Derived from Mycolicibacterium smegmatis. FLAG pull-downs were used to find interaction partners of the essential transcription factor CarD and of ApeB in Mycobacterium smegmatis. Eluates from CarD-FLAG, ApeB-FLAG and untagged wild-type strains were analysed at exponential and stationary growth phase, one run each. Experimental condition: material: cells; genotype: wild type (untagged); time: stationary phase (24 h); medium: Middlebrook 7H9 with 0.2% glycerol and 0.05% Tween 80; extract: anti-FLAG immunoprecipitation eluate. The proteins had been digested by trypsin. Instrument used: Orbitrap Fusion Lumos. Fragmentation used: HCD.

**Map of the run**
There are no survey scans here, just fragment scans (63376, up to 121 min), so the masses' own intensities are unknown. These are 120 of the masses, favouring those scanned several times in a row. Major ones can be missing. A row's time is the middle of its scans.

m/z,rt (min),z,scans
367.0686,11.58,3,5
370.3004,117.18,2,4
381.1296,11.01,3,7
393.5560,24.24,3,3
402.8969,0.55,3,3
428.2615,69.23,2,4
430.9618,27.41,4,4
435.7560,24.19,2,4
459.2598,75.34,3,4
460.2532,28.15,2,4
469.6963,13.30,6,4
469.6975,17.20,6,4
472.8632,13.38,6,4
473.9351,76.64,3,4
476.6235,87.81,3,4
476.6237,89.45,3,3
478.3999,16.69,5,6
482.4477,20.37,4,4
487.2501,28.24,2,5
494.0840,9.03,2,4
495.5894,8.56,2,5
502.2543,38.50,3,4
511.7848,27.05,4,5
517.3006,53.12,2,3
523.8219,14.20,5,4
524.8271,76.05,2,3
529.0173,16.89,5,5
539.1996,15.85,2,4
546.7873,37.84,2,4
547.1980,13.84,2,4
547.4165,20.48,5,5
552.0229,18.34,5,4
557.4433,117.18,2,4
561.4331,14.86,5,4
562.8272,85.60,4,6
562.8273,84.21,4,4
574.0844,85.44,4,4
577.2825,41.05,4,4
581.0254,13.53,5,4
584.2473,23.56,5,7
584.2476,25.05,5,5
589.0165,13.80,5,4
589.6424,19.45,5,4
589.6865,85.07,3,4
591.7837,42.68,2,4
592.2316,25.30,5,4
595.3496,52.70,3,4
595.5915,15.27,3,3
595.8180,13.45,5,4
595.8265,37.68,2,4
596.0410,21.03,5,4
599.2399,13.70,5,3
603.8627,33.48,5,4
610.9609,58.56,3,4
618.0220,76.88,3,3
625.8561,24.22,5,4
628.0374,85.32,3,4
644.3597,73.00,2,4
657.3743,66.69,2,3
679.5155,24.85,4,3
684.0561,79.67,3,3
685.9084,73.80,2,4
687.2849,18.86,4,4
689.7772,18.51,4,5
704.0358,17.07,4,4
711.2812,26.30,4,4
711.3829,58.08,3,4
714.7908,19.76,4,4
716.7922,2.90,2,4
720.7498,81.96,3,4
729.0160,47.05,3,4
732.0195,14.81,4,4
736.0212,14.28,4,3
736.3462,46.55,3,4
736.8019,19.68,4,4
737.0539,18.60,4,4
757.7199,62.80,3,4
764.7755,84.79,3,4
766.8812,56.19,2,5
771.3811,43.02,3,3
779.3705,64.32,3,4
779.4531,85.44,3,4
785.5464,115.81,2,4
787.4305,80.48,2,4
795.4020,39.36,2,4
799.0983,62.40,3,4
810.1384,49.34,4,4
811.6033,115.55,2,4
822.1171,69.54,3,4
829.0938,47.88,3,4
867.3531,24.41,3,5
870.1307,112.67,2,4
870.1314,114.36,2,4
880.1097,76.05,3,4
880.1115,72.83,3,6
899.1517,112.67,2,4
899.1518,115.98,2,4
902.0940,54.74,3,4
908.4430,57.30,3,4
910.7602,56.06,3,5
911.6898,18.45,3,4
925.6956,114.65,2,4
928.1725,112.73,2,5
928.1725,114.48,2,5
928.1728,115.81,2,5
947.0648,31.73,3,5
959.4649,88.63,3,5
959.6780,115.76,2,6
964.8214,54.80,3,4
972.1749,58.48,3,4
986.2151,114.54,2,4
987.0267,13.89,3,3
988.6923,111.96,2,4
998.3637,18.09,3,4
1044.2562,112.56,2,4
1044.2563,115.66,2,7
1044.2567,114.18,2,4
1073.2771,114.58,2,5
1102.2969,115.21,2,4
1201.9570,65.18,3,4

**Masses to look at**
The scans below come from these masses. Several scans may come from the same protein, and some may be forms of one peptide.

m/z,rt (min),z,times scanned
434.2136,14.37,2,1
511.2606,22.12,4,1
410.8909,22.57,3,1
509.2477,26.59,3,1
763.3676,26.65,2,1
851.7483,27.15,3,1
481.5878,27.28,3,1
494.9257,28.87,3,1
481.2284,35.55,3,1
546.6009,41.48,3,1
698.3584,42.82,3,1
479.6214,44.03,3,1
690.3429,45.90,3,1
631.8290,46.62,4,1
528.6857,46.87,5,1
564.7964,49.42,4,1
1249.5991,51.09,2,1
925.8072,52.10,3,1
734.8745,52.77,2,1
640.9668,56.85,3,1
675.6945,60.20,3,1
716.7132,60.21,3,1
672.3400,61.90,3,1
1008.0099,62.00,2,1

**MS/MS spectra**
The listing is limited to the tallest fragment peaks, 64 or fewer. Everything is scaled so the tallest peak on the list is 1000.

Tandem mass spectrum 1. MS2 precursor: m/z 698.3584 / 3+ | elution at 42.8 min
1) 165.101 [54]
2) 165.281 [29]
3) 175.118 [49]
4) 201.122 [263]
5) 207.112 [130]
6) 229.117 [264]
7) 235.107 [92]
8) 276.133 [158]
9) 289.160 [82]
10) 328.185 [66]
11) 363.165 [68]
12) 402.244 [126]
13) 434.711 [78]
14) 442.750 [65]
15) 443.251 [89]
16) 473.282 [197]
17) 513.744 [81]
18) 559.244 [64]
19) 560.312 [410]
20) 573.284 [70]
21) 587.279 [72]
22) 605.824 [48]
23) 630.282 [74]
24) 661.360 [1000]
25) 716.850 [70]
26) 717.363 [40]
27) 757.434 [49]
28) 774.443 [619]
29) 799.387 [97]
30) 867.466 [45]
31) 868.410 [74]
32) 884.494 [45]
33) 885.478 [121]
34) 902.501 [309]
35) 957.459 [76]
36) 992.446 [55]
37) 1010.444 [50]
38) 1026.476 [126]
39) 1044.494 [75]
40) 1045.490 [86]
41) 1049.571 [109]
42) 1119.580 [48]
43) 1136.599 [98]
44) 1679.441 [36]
Labelled peaks:
- 175.118: y1
- 201.122: a2
- 207.112: int SF-CO
- 229.117: b2
- 235.107: int SF
- 276.133: int FQ
- 289.160: y2
- 328.185: b3
- 363.165: int SFQ
- 402.244: y3
- 434.711: b8-H2O++
- 442.750: y8-H2O++
- 473.282: y4
- 513.744: b10-H2O++
- 560.312: y5
- 587.279: b11-H2O++
- 661.360: y6
- 716.850: b13++
- 774.443: y7
- 799.387: b7
- 868.410: b8-H2O
- 884.494: y8-H2O
- 885.478: y8-NH3
- 902.501: y8
- 957.459: b9
- 1026.476: b10-H2O
- 1044.494: b10
- 1045.490: b10 iso1
- 1049.571: y9
- 1119.580: y10-NH3
- 1136.599: y10
Suggested sequence: DLVKNDNSASFQLTSALNR
Chance of being right: 99%
From: UPF0182 protein MSMEG_1959/MSMEI_1915 (MSMEG_1959, A0QTT7)

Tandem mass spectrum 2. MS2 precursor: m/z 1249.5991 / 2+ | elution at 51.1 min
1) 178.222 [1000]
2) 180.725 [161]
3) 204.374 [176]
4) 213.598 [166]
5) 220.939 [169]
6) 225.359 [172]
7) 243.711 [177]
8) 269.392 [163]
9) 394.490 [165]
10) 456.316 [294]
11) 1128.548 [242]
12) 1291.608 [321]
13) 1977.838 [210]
Labelled peaks:
- 456.316: y4
- 1128.548: y10
- 1291.608: y11
Suggested sequence: ATVDAYDGTVTLYAQDENDPVLK
Chance of being right: 60%
From: UPF0182 protein MSMEG_1959/MSMEI_1915 (MSMEG_1959, A0QTT7), if the peptide is right

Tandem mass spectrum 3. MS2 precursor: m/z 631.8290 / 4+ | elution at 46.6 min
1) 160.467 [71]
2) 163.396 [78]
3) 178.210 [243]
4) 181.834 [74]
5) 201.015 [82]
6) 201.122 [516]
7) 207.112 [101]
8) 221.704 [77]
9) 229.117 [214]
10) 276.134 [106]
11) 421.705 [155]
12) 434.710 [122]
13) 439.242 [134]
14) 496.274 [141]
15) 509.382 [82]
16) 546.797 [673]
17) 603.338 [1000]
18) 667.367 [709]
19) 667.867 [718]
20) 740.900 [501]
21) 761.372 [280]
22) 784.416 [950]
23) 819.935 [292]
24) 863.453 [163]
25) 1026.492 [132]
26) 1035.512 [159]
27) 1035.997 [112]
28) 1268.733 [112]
Labelled peaks:
- 201.122: a2
- 229.117: b2
- 276.134: int FQ
- 434.710: b8-H2O++
- 496.274: y8++
- 546.797: y9++
- 603.338: y10++
- 667.367: y11++
- 667.867: y11++ iso1
- 740.900: y12++
- 784.416: y13++
- 819.935: y14++
- 863.453: y15++
Suggested sequence: DLVKNDNSASFQLTSALNRFQR
Chance of being right: 90%
From: UPF0182 protein MSMEG_1959/MSMEI_1915 (MSMEG_1959, A0QTT7)

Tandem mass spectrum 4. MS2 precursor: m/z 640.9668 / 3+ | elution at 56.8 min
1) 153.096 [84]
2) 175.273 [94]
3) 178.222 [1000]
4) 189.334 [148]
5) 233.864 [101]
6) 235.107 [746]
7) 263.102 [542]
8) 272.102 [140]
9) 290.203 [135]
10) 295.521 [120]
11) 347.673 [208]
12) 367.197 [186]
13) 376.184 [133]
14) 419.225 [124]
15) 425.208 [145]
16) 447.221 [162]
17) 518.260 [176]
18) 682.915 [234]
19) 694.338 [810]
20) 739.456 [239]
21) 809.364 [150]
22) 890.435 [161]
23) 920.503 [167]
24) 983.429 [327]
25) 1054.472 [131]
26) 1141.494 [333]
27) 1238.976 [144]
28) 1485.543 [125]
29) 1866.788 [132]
Labelled peaks:
- 235.107: a2
- 263.102: b2
- 347.673: y6++
- 367.197: y3
- 376.184: b3
- 419.225: a4
- 447.221: b4
- 518.260: b5
- 694.338: y6
- 809.364: y7
- 983.429: y9
- 1054.472: y10
- 1141.494: y11
Suggested sequence: DFLAAYVSASSDPETYGK
Chance of being right: 99%
From: UPF0182 protein MSMEG_1959/MSMEI_1915 (MSMEG_1959, A0QTT7)

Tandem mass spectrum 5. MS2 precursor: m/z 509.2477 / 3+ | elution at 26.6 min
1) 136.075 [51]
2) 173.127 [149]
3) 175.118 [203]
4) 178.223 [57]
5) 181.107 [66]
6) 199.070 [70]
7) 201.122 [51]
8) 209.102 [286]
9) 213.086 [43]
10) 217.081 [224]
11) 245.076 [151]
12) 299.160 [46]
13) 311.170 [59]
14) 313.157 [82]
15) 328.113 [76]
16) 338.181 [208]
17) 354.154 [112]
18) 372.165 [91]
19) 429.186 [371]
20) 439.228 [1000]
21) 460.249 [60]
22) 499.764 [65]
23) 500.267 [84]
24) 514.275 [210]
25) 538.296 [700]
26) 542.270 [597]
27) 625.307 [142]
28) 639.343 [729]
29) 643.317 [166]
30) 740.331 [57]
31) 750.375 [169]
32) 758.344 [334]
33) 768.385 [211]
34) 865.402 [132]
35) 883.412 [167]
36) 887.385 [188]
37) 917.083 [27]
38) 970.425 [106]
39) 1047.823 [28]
Labelled peaks:
- 136.075: Y immonium
- 173.127: int TV-CO
- 175.118: y1
- 181.107: a2
- 199.070: int TD-H2O
- 201.122: int TV
- 209.102: b2
- 217.081: int TD
- 245.076: int DE
- 311.170: y5-H2O++
- 313.157: b6-H2O++
- 338.181: y2
- 354.154: b3-H2O
- 372.165: b3
- 429.186: b4
- 439.228: y3
- 514.275: a5
- 538.296: y4
- 542.270: b5
- 625.307: b6-H2O
- 639.343: y5
- 643.317: b6
- 740.331: b7-H2O
- 750.375: y6-H2O
- 758.344: b7
- 768.385: y6
- 865.402: y7-H2O
- 883.412: y7
- 887.385: b8
- 970.425: b9-H2O
Suggested sequence: HAYGLTDETVTYR
Chance of being right: 99%
From: UPF0182 protein MSMEG_1959/MSMEI_1915 (MSMEG_1959, A0QTT7)

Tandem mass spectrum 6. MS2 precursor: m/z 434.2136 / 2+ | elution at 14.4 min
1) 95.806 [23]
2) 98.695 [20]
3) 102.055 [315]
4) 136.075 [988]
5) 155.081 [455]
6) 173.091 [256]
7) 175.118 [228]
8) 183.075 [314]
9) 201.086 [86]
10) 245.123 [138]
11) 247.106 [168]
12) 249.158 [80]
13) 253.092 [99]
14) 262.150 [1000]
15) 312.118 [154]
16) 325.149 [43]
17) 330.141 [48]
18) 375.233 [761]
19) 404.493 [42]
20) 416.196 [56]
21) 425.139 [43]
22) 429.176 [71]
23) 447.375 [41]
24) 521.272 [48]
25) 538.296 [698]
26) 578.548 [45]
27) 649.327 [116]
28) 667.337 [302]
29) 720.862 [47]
Labelled peaks:
- 102.055: a1
- 136.075: Y immonium
- 173.091: a2
- 175.118: y1
- 183.075: b2-H2O
- 201.086: b2
- 245.123: y2-NH3
- 262.150: y2
- 312.118: b3-H2O
- 375.233: y3
- 521.272: y4-NH3
- 538.296: y4
- 649.327: y5-H2O
- 667.337: y5
Suggested sequence: EAEYISR
Chance of being right: 98%
From: UPF0182 protein MSMEG_1959/MSMEI_1915 (MSMEG_1959, A0QTT7)

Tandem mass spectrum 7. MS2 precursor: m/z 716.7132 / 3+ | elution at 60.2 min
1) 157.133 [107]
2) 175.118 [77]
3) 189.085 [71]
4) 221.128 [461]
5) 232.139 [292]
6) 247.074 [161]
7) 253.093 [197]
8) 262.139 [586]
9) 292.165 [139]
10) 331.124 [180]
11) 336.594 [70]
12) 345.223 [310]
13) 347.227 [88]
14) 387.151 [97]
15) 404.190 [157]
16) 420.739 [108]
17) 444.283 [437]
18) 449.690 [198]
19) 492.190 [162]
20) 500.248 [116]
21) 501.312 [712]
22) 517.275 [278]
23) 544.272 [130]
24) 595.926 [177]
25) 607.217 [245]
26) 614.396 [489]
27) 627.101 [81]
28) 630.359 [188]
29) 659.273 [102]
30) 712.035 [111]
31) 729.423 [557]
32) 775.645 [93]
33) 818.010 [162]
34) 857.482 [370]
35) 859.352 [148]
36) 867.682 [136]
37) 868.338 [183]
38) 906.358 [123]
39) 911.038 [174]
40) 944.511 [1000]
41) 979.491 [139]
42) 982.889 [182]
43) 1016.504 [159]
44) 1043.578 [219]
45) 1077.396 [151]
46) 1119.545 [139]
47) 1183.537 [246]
Labelled peaks:
- 157.133: a2
- 175.118: y1
- 189.085: int ST
- 232.139: y2
- 331.124: int SQD
- 345.223: y3
- 404.190: int AFNA
- 500.248: b5-NH3
- 501.312: y5
- 517.275: b5
- 614.396: y6
- 630.359: b6
- 729.423: y7
- 857.482: y8
- 944.511: y9
- 1016.504: b10-H2O
- 1043.578: y10
Suggested sequence: LAFNAISTDTAVSQDLGVIGR
Chance of being right: 99%
From: UPF0182 protein MSMEG_1959/MSMEI_1915 (MSMEG_1959, A0QTT7)

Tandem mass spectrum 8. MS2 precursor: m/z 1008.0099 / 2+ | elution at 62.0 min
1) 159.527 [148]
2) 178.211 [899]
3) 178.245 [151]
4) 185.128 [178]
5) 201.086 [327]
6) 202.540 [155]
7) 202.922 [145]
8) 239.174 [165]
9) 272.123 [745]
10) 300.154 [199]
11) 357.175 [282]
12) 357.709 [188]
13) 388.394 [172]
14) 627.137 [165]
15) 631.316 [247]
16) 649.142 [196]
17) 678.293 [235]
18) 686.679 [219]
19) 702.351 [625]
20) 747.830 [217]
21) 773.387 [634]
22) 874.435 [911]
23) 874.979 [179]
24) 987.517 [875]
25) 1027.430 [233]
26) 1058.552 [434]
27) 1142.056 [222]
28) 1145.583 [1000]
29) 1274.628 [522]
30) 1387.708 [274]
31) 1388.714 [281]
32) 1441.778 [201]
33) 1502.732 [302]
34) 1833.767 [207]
Labelled peaks:
- 185.128: int AL
- 201.086: b2
- 272.123: b3
- 357.175: int LQD
- 631.316: y5
- 702.351: y6
- 773.387: y7
- 874.435: y8
- 987.517: y9
- 1058.552: y10
- 1145.583: y11
- 1274.628: y12
- 1387.708: y13
- 1388.714: y13 iso1
- 1502.732: y14
Suggested sequence: AEALQDLESALTAAQEAQR
Chance of being right: 99%
From: UPF0182 protein MSMEG_1959/MSMEI_1915 (MSMEG_1959, A0QTT7)

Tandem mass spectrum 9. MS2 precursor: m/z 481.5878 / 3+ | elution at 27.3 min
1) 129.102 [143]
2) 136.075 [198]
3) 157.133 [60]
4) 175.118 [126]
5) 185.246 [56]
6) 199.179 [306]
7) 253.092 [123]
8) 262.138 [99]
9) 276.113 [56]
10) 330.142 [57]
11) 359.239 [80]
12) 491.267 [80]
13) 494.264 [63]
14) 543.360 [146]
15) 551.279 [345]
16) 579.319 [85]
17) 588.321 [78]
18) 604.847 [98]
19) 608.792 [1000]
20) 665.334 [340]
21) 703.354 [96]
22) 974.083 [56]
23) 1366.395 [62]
Labelled peaks:
- 175.118: y1
- 199.179: a2
- 551.279: y8++
- 588.321: y4
- 608.792: y9++
- 665.334: y10++
- 703.354: y5
Suggested sequence: LIDNQRDWINR
Chance of being right: 99%
From: UPF0182 protein MSMEG_1959/MSMEI_1915 (MSMEG_1959, A0QTT7)

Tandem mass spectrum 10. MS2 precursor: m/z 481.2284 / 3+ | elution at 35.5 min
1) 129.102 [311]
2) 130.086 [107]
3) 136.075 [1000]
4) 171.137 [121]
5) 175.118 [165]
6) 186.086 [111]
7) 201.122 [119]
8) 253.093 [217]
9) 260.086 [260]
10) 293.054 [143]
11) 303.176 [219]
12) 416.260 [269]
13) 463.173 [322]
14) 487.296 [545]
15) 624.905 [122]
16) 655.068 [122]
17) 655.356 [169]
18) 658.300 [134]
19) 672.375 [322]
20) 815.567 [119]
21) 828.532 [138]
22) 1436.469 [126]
Labelled peaks:
- 136.075: Y immonium
- 175.118: y1
- 186.086: int GQ
- 260.086: b3
- 303.176: y2
- 416.260: y3
- 487.296: y4
- 672.375: y6
Suggested sequence: SGDFAEYGQALQR
Chance of being right: 99%
From: UPF0182 protein MSMEG_1959/MSMEI_1915 (MSMEG_1959, A0QTT7)

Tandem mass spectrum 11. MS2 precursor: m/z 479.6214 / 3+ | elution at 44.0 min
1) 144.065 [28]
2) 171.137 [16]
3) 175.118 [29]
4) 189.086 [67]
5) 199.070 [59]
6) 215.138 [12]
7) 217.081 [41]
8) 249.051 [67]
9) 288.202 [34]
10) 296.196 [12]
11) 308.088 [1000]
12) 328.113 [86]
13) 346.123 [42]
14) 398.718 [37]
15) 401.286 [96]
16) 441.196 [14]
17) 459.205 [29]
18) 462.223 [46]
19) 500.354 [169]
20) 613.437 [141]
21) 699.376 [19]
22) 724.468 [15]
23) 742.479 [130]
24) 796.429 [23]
Labelled peaks:
- 215.138: b2
- 296.196: b3-H2O
- 398.718: y8++
- 699.376: y7
- 796.429: y8
Suggested sequence: LTVLTIPGQVNGPK
Chance of being right: 60%
From: UPF0182 protein MSMEG_1959/MSMEI_1915 (MSMEG_1959, A0QTT7), if the peptide is right

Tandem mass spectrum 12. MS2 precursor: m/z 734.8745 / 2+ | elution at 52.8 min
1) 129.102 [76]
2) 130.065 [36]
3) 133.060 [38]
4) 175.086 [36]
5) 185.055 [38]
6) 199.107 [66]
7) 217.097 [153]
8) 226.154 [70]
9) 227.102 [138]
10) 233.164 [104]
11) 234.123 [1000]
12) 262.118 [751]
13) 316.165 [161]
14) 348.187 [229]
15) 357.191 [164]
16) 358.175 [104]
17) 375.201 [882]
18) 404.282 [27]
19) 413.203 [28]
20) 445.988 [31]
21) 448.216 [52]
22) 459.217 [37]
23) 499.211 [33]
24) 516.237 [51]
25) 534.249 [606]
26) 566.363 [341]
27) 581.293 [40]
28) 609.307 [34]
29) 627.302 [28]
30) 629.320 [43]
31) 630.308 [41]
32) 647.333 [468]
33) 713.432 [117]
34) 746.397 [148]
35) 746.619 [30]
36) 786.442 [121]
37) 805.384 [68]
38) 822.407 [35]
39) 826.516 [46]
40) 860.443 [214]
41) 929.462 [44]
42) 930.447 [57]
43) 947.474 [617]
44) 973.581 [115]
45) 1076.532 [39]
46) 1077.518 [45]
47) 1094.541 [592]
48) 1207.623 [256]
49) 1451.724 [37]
Labelled peaks:
- 129.102: y1-H2O
- 234.123: a2
- 262.118: b2
- 348.187: y3
- 357.191: b3-H2O
- 358.175: b3-NH3
- 375.201: b3
- 448.216: int FSNV
- 459.217: y4-H2O
- 516.237: y5-H2O
- 534.249: y5
- 609.307: b5
- 629.320: y6-H2O
- 630.308: y6-NH3
- 647.333: y6
- 746.397: y7
- 805.384: b7-NH3
- 822.407: b7
- 860.443: y8
- 929.462: y9-H2O
- 930.447: y9-NH3
- 947.474: y9
- 1076.532: y10-H2O
- 1077.518: y10-NH3
- 1094.541: y10
- 1207.623: y11
Suggested sequence: NFLFSNVIGENSK
Chance of being right: 99%
From: UPF0182 protein MSMEG_1959/MSMEI_1915 (MSMEG_1959, A0QTT7)

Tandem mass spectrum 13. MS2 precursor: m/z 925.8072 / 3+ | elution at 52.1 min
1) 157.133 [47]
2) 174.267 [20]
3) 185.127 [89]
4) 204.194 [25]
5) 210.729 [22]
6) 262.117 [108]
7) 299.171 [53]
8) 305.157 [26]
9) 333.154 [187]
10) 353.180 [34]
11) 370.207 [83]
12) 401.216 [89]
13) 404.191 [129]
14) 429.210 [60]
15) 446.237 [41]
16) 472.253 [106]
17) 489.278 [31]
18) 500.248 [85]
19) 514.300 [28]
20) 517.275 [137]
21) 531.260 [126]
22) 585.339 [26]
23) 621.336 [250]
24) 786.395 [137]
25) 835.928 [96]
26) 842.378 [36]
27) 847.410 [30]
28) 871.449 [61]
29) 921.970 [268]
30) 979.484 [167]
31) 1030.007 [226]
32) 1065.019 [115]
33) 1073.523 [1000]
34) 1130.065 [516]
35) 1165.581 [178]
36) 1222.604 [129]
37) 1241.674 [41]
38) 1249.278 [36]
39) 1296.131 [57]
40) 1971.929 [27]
Labelled peaks:
- 157.133: a2
- 185.127: b2
- 262.117: int FN
- 299.171: int NAI
- 333.154: int AFN
- 404.191: int AFNA
- 429.210: b4-NH3
- 446.237: b4
- 489.278: a5
- 500.248: b5-NH3
- 517.275: b5
- 531.260: y4
- 621.336: y11++
- 786.395: y14++
- 835.928: y15++
- 842.378: y7-NH3
- 871.449: y16++
- 921.970: y17++
- 979.484: y18++
- 1030.007: y19++
- 1065.019: y20-NH3++
- 1073.523: y20++
- 1130.065: y21++
- 1165.581: y22++
- 1222.604: y23++
- 1241.674: y11
- 1296.131: y24++
Suggested sequence: LAFNAISTDTAVSQDLGVIGRDNQNR
Chance of being right: 99%
From: UPF0182 protein MSMEG_1959/MSMEI_1915 (MSMEG_1959, A0QTT7)

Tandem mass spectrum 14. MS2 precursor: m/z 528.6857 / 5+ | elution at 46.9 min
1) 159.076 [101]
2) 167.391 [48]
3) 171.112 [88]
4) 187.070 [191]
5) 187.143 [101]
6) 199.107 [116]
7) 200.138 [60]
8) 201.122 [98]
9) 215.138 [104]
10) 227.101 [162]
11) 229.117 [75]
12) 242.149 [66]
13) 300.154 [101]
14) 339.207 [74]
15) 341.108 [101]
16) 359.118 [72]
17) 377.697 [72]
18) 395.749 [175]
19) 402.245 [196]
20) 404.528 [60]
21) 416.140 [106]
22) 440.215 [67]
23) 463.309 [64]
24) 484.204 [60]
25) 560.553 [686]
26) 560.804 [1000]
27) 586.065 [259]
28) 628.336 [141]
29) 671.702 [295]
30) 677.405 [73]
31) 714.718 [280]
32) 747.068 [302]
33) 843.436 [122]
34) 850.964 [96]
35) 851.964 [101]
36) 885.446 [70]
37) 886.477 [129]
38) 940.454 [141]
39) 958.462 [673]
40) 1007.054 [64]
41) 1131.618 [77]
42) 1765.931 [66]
Labelled peaks:
- 159.076: a2
- 187.070: b2
- 300.154: b3
- 339.207: y5++
- 395.749: y6++
- 402.245: y3
- 671.702: y16+++
- 677.405: y5
- 714.718: y17+++
- 747.068: y18+++
- 850.964: y13++
- 886.477: y14++
- 1007.054: y16++
- 1131.618: y9
Suggested sequence: ADITPELQAHLRYPEDLFKVQR
Chance of being right: 99%
From: UPF0182 protein MSMEG_1959/MSMEI_1915 (MSMEG_1959, A0QTT7)

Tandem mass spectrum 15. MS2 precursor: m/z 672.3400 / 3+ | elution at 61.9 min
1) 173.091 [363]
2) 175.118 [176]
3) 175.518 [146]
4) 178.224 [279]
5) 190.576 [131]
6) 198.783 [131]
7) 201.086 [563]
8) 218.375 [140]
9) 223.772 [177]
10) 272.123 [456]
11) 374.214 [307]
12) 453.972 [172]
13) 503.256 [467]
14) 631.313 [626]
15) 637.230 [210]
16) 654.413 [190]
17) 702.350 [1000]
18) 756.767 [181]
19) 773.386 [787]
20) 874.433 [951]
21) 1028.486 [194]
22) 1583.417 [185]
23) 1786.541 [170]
The same neutral mass as scan 8, at another charge and at about the same time. The peaks in common include that scan's b2, b3, y5, y6, y7 and y8.
Labelled peaks:
- 173.091: a2
- 175.118: y1
- 201.086: b2
- 272.123: b3
- 374.214: y3
- 503.256: y4
- 631.313: y5
- 702.350: y6
- 773.386: y7
- 874.433: y8
- 1028.486: b10
Suggested sequence: AEALQDLESALTAAQEAQR
Chance of being right: 99%
From: UPF0182 protein MSMEG_1959/MSMEI_1915 (MSMEG_1959, A0QTT7)

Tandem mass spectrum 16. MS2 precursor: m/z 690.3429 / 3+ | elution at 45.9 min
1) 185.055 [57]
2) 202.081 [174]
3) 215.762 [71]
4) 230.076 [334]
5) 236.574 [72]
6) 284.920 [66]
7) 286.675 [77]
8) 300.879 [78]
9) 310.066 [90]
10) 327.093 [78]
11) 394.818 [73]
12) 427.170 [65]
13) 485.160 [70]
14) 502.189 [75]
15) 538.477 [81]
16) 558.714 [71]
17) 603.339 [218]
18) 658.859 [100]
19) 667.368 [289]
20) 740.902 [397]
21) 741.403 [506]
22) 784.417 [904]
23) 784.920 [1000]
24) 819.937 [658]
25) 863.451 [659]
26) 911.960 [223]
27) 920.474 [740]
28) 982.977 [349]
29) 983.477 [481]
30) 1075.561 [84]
Relative to scan 3, this peptide measures about 455.28 Da lighter. Shared peaks include scan 3's y10++, y11++, y12++, y13++, y14++ and y15++.
Labelled peaks:
- 202.081: a2
- 230.076: b2
- 327.093: b3-NH3
- 485.160: b5-NH3
- 502.189: b5
- 603.339: y10++
- 658.859: y11-NH3++
- 667.368: y11++
- 740.902: y12++
- 741.403: y12++ iso1
- 784.417: y13++
- 784.920: y13++ iso1
- 819.937: y14++
- 863.451: y15++
- 911.960: y16-NH3++
- 920.474: y16++
- 1075.561: y9-NH3
Suggested sequence: NDNSASFQLTSALNRFQR
Chance of being right: 90%
From: UPF0182 protein MSMEG_1959/MSMEI_1915 (MSMEG_1959, A0QTT7)

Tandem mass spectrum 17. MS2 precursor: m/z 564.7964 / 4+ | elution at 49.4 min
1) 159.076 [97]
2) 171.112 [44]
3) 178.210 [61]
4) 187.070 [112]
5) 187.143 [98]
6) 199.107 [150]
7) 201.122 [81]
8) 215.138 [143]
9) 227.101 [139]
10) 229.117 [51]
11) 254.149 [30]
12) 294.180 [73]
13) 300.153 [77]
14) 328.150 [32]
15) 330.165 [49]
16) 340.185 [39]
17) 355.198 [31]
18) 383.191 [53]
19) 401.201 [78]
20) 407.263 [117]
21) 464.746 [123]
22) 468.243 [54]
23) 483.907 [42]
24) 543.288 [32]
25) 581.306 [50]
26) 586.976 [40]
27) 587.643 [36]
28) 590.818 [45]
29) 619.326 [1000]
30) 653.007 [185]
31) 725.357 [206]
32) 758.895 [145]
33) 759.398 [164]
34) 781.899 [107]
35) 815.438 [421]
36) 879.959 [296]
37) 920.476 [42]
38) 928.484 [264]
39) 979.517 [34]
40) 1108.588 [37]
Relative to scan 14, this peptide measures about 383.24 Da lighter. Recurring here: scan 14's b2 and b3. Shifted by that mass, divided by the ion's charge: scan 14's y16++ to 815.438 (y13++ here), y17+++ to 586.976 (y14+++ here), y18+++ to 619.326 (y15+++ here).
Labelled peaks:
- 159.076: a2
- 171.112: int TP-CO
- 187.070: b2
- 187.143: int IT-CO
- 199.107: int TP
- 201.122: int DI-CO
- 215.138: int IT
- 227.101: int PE
- 229.117: int DI
- 294.180: y2
- 300.153: b3
- 328.150: int TPE
- 330.165: int DIT
- 340.185: int PEL
- 383.191: b4-H2O
- 401.201: b4
- 407.263: y3
- 468.243: int PELQ
- 586.976: y14+++
- 590.818: y9++
- 619.326: y15+++
- 653.007: y16+++
- 758.895: y12++
- 759.398: y12++ iso1
- 815.438: y13++
- 879.959: y14++
- 928.484: y15++
Suggested sequence: ADITPELQAHLRYPEDLFK
Chance of being right: 99%
From: UPF0182 protein MSMEG_1959/MSMEI_1915 (MSMEG_1959, A0QTT7)

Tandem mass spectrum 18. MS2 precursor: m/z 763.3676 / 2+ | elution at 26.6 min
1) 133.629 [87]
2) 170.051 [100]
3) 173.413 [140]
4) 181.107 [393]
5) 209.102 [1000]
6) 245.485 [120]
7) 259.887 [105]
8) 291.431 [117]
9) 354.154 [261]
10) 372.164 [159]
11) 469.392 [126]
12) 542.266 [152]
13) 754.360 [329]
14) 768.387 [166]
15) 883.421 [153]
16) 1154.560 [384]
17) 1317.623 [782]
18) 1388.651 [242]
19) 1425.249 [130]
The same neutral mass as scan 5, at another charge and at about the same time. Recurring here: scan 5's b2, b3, b5, y6 and y7.
Labelled peaks:
- 181.107: a2
- 209.102: b2
- 354.154: b3-H2O
- 372.164: b3
- 542.266: b5
- 754.360: p-H2O++
- 768.387: y6
- 883.421: y7
- 1154.560: y10
- 1317.623: y11
- 1388.651: y12
Suggested sequence: HAYGLTDETVTYR
Chance of being right: 99%
From: UPF0182 protein MSMEG_1959/MSMEI_1915 (MSMEG_1959, A0QTT7)

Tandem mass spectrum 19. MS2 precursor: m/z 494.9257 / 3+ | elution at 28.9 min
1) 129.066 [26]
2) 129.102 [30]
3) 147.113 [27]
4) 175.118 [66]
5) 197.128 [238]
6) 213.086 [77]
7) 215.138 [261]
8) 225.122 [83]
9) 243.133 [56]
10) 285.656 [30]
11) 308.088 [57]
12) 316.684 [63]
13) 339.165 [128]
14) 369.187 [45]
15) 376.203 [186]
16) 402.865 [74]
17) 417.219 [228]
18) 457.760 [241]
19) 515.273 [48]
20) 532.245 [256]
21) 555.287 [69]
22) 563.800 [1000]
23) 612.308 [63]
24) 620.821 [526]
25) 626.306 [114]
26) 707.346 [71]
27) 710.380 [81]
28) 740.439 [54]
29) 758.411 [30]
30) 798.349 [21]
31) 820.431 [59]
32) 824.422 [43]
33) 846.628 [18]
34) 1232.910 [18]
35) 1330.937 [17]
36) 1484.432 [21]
Labelled peaks:
- 175.118: y1
- 213.086: int PD
- 215.138: a2
- 225.122: b2-H2O
- 243.133: b2
- 339.165: b3-H2O
- 369.187: int PDR
- 376.203: y9+++
- 417.219: y3
- 457.760: y7++
- 515.273: y8++
- 532.245: y4
- 555.287: y9-NH3++
- 563.800: y9++
- 612.308: y10-NH3++
- 620.821: y10++
- 707.346: b6-H2O
- 710.380: int PDRLID
- 758.411: y6
- 820.431: b7-H2O
Suggested sequence: ELNPDRLIDNQR
Chance of being right: 99%
From: UPF0182 protein MSMEG_1959/MSMEI_1915 (MSMEG_1959, A0QTT7)

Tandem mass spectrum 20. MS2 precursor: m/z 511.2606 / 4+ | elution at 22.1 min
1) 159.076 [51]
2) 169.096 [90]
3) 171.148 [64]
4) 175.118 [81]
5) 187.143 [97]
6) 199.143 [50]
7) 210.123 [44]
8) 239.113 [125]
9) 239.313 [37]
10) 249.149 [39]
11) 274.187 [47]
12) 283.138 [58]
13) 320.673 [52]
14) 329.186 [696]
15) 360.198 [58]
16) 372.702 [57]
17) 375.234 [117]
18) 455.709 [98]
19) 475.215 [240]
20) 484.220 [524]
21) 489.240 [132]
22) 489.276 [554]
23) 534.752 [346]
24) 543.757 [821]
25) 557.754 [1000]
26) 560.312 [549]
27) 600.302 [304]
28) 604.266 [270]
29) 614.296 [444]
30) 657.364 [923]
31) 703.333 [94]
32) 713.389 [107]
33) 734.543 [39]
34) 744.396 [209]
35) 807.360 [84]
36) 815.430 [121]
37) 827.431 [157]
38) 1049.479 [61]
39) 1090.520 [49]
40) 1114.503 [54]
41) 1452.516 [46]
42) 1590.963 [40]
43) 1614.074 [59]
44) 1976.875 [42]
Labelled peaks:
- 159.076: int AS
- 169.096: int PA
- 175.118: y1
- 239.113: b2
- 274.187: y2
- 283.138: int PAN
- 320.673: y6-NH3++
- 329.186: y6++
- 372.702: y7++
- 375.234: y3
- 455.709: b8++
- 475.215: b9-H2O++
- 484.220: b9++
- 489.276: y4
- 557.754: b10++
- 560.312: y5
- 614.296: b11++
- 657.364: y6
- 744.396: y7
- 815.430: y8
- 1114.503: b10
Suggested sequence: HTVYTHGNGFIASPANTVR
Chance of being right: 99%
From: UPF0182 protein MSMEG_1959/MSMEI_1915 (MSMEG_1959, A0QTT7)

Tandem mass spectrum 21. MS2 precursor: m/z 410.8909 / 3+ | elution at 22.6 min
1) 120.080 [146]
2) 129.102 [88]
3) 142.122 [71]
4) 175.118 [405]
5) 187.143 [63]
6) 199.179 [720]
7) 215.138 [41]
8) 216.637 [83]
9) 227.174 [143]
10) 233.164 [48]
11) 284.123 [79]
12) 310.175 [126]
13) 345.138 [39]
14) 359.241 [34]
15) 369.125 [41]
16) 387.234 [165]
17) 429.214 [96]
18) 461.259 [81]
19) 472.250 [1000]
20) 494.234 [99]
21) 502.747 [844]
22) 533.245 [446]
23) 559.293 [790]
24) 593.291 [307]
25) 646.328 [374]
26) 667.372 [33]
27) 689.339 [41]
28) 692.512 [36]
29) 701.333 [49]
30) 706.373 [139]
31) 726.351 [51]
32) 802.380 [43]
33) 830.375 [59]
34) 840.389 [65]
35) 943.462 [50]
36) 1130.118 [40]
Labelled peaks:
- 120.080: F immonium
- 175.118: y1
- 199.179: a2
- 227.174: b2
- 284.123: int DPA
- 429.214: y7++
- 472.250: y4
- 494.234: y8-NH3++
- 502.747: y8++
- 533.245: int FNRD
- 559.293: y9++
- 726.351: y6-NH3
- 840.389: y7-NH3
Suggested sequence: ILFNRDPAER
Chance of being right: 99%
From: UPF0182 protein MSMEG_1959/MSMEI_1915 (MSMEG_1959, A0QTT7)

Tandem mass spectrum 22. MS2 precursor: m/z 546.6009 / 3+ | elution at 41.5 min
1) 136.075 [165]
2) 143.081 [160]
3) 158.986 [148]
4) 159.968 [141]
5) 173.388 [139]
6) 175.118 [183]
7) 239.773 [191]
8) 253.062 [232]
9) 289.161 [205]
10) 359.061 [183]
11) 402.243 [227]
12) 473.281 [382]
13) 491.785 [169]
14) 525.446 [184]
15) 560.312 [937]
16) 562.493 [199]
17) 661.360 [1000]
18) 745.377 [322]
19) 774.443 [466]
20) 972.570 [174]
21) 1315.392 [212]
Relative to scan 1, this peptide measures about 455.27 Da lighter. Shared peaks include that scan's y1, y2, y3, y4, y5, y6 and y7.
Labelled peaks:
- 175.118: y1
- 289.161: y2
- 402.243: y3
- 473.281: y4
- 560.312: y5
- 661.360: y6
- 774.443: y7
Suggested sequence: NDNSASFQLTSALNR
Chance of being right: 99%
From: UPF0182 protein MSMEG_1959/MSMEI_1915 (MSMEG_1959, A0QTT7)

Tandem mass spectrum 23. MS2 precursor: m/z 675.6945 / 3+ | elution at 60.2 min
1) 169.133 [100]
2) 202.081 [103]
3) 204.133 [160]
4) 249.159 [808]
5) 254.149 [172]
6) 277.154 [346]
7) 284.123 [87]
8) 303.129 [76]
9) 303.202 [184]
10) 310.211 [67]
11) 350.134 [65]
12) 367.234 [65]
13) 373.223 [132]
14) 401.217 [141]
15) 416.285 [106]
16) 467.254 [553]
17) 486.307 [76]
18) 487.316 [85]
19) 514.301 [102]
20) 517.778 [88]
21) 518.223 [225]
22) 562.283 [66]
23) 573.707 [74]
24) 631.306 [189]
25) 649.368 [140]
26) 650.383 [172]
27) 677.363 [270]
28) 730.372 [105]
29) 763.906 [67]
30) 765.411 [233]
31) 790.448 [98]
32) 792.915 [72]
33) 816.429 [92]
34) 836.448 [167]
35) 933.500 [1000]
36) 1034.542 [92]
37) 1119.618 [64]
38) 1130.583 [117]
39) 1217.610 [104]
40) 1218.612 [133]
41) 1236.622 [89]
Labelled peaks:
- 202.081: int SN
- 204.133: y2
- 249.159: a2
- 254.149: int GPV
- 277.154: b2
- 284.123: int PAD
- 303.129: int SNT
- 303.202: y3
- 310.211: int PVI
- 350.134: int ADY
- 367.234: int GPVI
- 401.217: int FGPV
- 416.285: y4
- 467.254: y9++
- 517.778: y10++
- 518.223: int PADYA
- 631.306: int PADYAI
- 649.368: a6
- 650.383: y6
- 677.363: b6
- 763.906: y15-H2O++
- 765.411: y7
- 790.448: b7
- 792.915: y16-NH3++
- 836.448: y8
- 933.500: y9
- 1034.542: y10
- 1130.583: y11-H2O
- 1217.610: y12-H2O
- 1218.612: y12-H2O iso1
Suggested sequence: IYFGPVISNTPADYAIVGK
Chance of being right: 99%
From: UPF0182 protein MSMEG_1959/MSMEI_1915 (MSMEG_1959, A0QTT7)

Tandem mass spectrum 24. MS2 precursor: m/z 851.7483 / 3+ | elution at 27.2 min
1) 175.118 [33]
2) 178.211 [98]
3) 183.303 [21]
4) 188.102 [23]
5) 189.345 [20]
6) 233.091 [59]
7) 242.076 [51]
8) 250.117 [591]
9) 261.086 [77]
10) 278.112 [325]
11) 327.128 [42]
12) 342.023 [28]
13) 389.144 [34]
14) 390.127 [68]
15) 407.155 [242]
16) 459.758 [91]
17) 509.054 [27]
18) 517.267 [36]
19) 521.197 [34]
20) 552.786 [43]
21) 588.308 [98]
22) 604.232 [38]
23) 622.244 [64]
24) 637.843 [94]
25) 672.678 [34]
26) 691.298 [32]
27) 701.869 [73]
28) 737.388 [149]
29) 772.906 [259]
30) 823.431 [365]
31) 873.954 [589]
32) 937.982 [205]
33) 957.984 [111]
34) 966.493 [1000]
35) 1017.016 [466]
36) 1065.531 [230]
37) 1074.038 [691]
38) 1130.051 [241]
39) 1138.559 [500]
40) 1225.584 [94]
Labelled peaks:
- 175.118: y1
- 250.117: a2
- 261.086: b2-NH3
- 278.112: b2
- 389.144: b3-H2O
- 390.127: b3-NH3
- 407.155: b3
- 459.758: y8++
- 517.267: y9++
- 521.197: b4
- 552.786: y10++
- 588.308: y11++
- 604.232: b5-H2O
- 622.244: b5
- 637.843: y12++
- 701.869: y13++
- 737.388: y14++
- 772.906: y15++
- 823.431: y16++
- 873.954: y17++
- 937.982: y18++
- 957.984: y19-NH3++
- 966.493: y19++
- 1017.016: y20++
- 1065.531: y21-NH3++
- 1074.038: y21++
- 1130.051: y22-NH3++
- 1138.559: y22++
Suggested sequence: NYENTGQTTAAQVAADRATTSNIR
Chance of being right: 99%
From: UPF0182 protein MSMEG_1959/MSMEI_1915 (MSMEG_1959, A0QTT7)

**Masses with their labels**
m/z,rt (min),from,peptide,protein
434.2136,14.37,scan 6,EAEYISR,MSMEG_1959
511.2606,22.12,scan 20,HTVYTHGNGFIASPANTVR,MSMEG_1959
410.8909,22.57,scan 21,ILFNRDPAER,MSMEG_1959
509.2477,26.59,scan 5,HAYGLTDETVTYR,MSMEG_1959
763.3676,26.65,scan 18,HAYGLTDETVTYR,MSMEG_1959
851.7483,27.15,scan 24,NYENTGQTTAAQVAADRATTSNIR,MSMEG_1959
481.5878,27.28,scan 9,LIDNQRDWINR,MSMEG_1959
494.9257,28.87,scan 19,ELNPDRLIDNQR,MSMEG_1959
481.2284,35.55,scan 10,SGDFAEYGQALQR,MSMEG_1959
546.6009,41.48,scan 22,NDNSASFQLTSALNR,MSMEG_1959
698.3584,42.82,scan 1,DLVKNDNSASFQLTSALNR,MSMEG_1959
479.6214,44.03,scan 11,LTVLTIPGQVNGPK (uncertain),"MSMEG_1959, if the peptide is right"
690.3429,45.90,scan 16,NDNSASFQLTSALNRFQR,MSMEG_1959
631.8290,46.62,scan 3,DLVKNDNSASFQLTSALNRFQR,MSMEG_1959
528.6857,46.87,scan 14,ADITPELQAHLRYPEDLFKVQR,MSMEG_1959
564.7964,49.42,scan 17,ADITPELQAHLRYPEDLFK,MSMEG_1959
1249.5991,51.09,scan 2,ATVDAYDGTVTLYAQDENDPVLK (uncertain),"MSMEG_1959, if the peptide is right"
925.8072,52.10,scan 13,LAFNAISTDTAVSQDLGVIGRDNQNR,MSMEG_1959
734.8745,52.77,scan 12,NFLFSNVIGENSK,MSMEG_1959
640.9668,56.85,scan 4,DFLAAYVSASSDPETYGK,MSMEG_1959
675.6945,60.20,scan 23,IYFGPVISNTPADYAIVGK,MSMEG_1959
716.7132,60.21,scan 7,LAFNAISTDTAVSQDLGVIGR,MSMEG_1959
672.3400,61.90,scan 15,AEALQDLESALTAAQEAQR,MSMEG_1959
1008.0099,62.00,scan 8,AEALQDLESALTAAQEAQR,MSMEG_1959

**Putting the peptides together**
- Scans 1, 3, 4, 5, 6, 7, 8, 9, 10, 12, 13, 14, 15, 16, 17, 18, 19, 20, 21, 22, 23 and 24: 20 peptides of UPF0182 protein MSMEG_1959/MSMEI_1915 (MSMEG_1959, A0QTT7). These scans cover residues 321-327, 334-370, 418-453, 492-510, 556-578, 688-709, 753-792, 807-832 and 960-991 of its 1003 residues. Scans 2 and 11 may belong here too.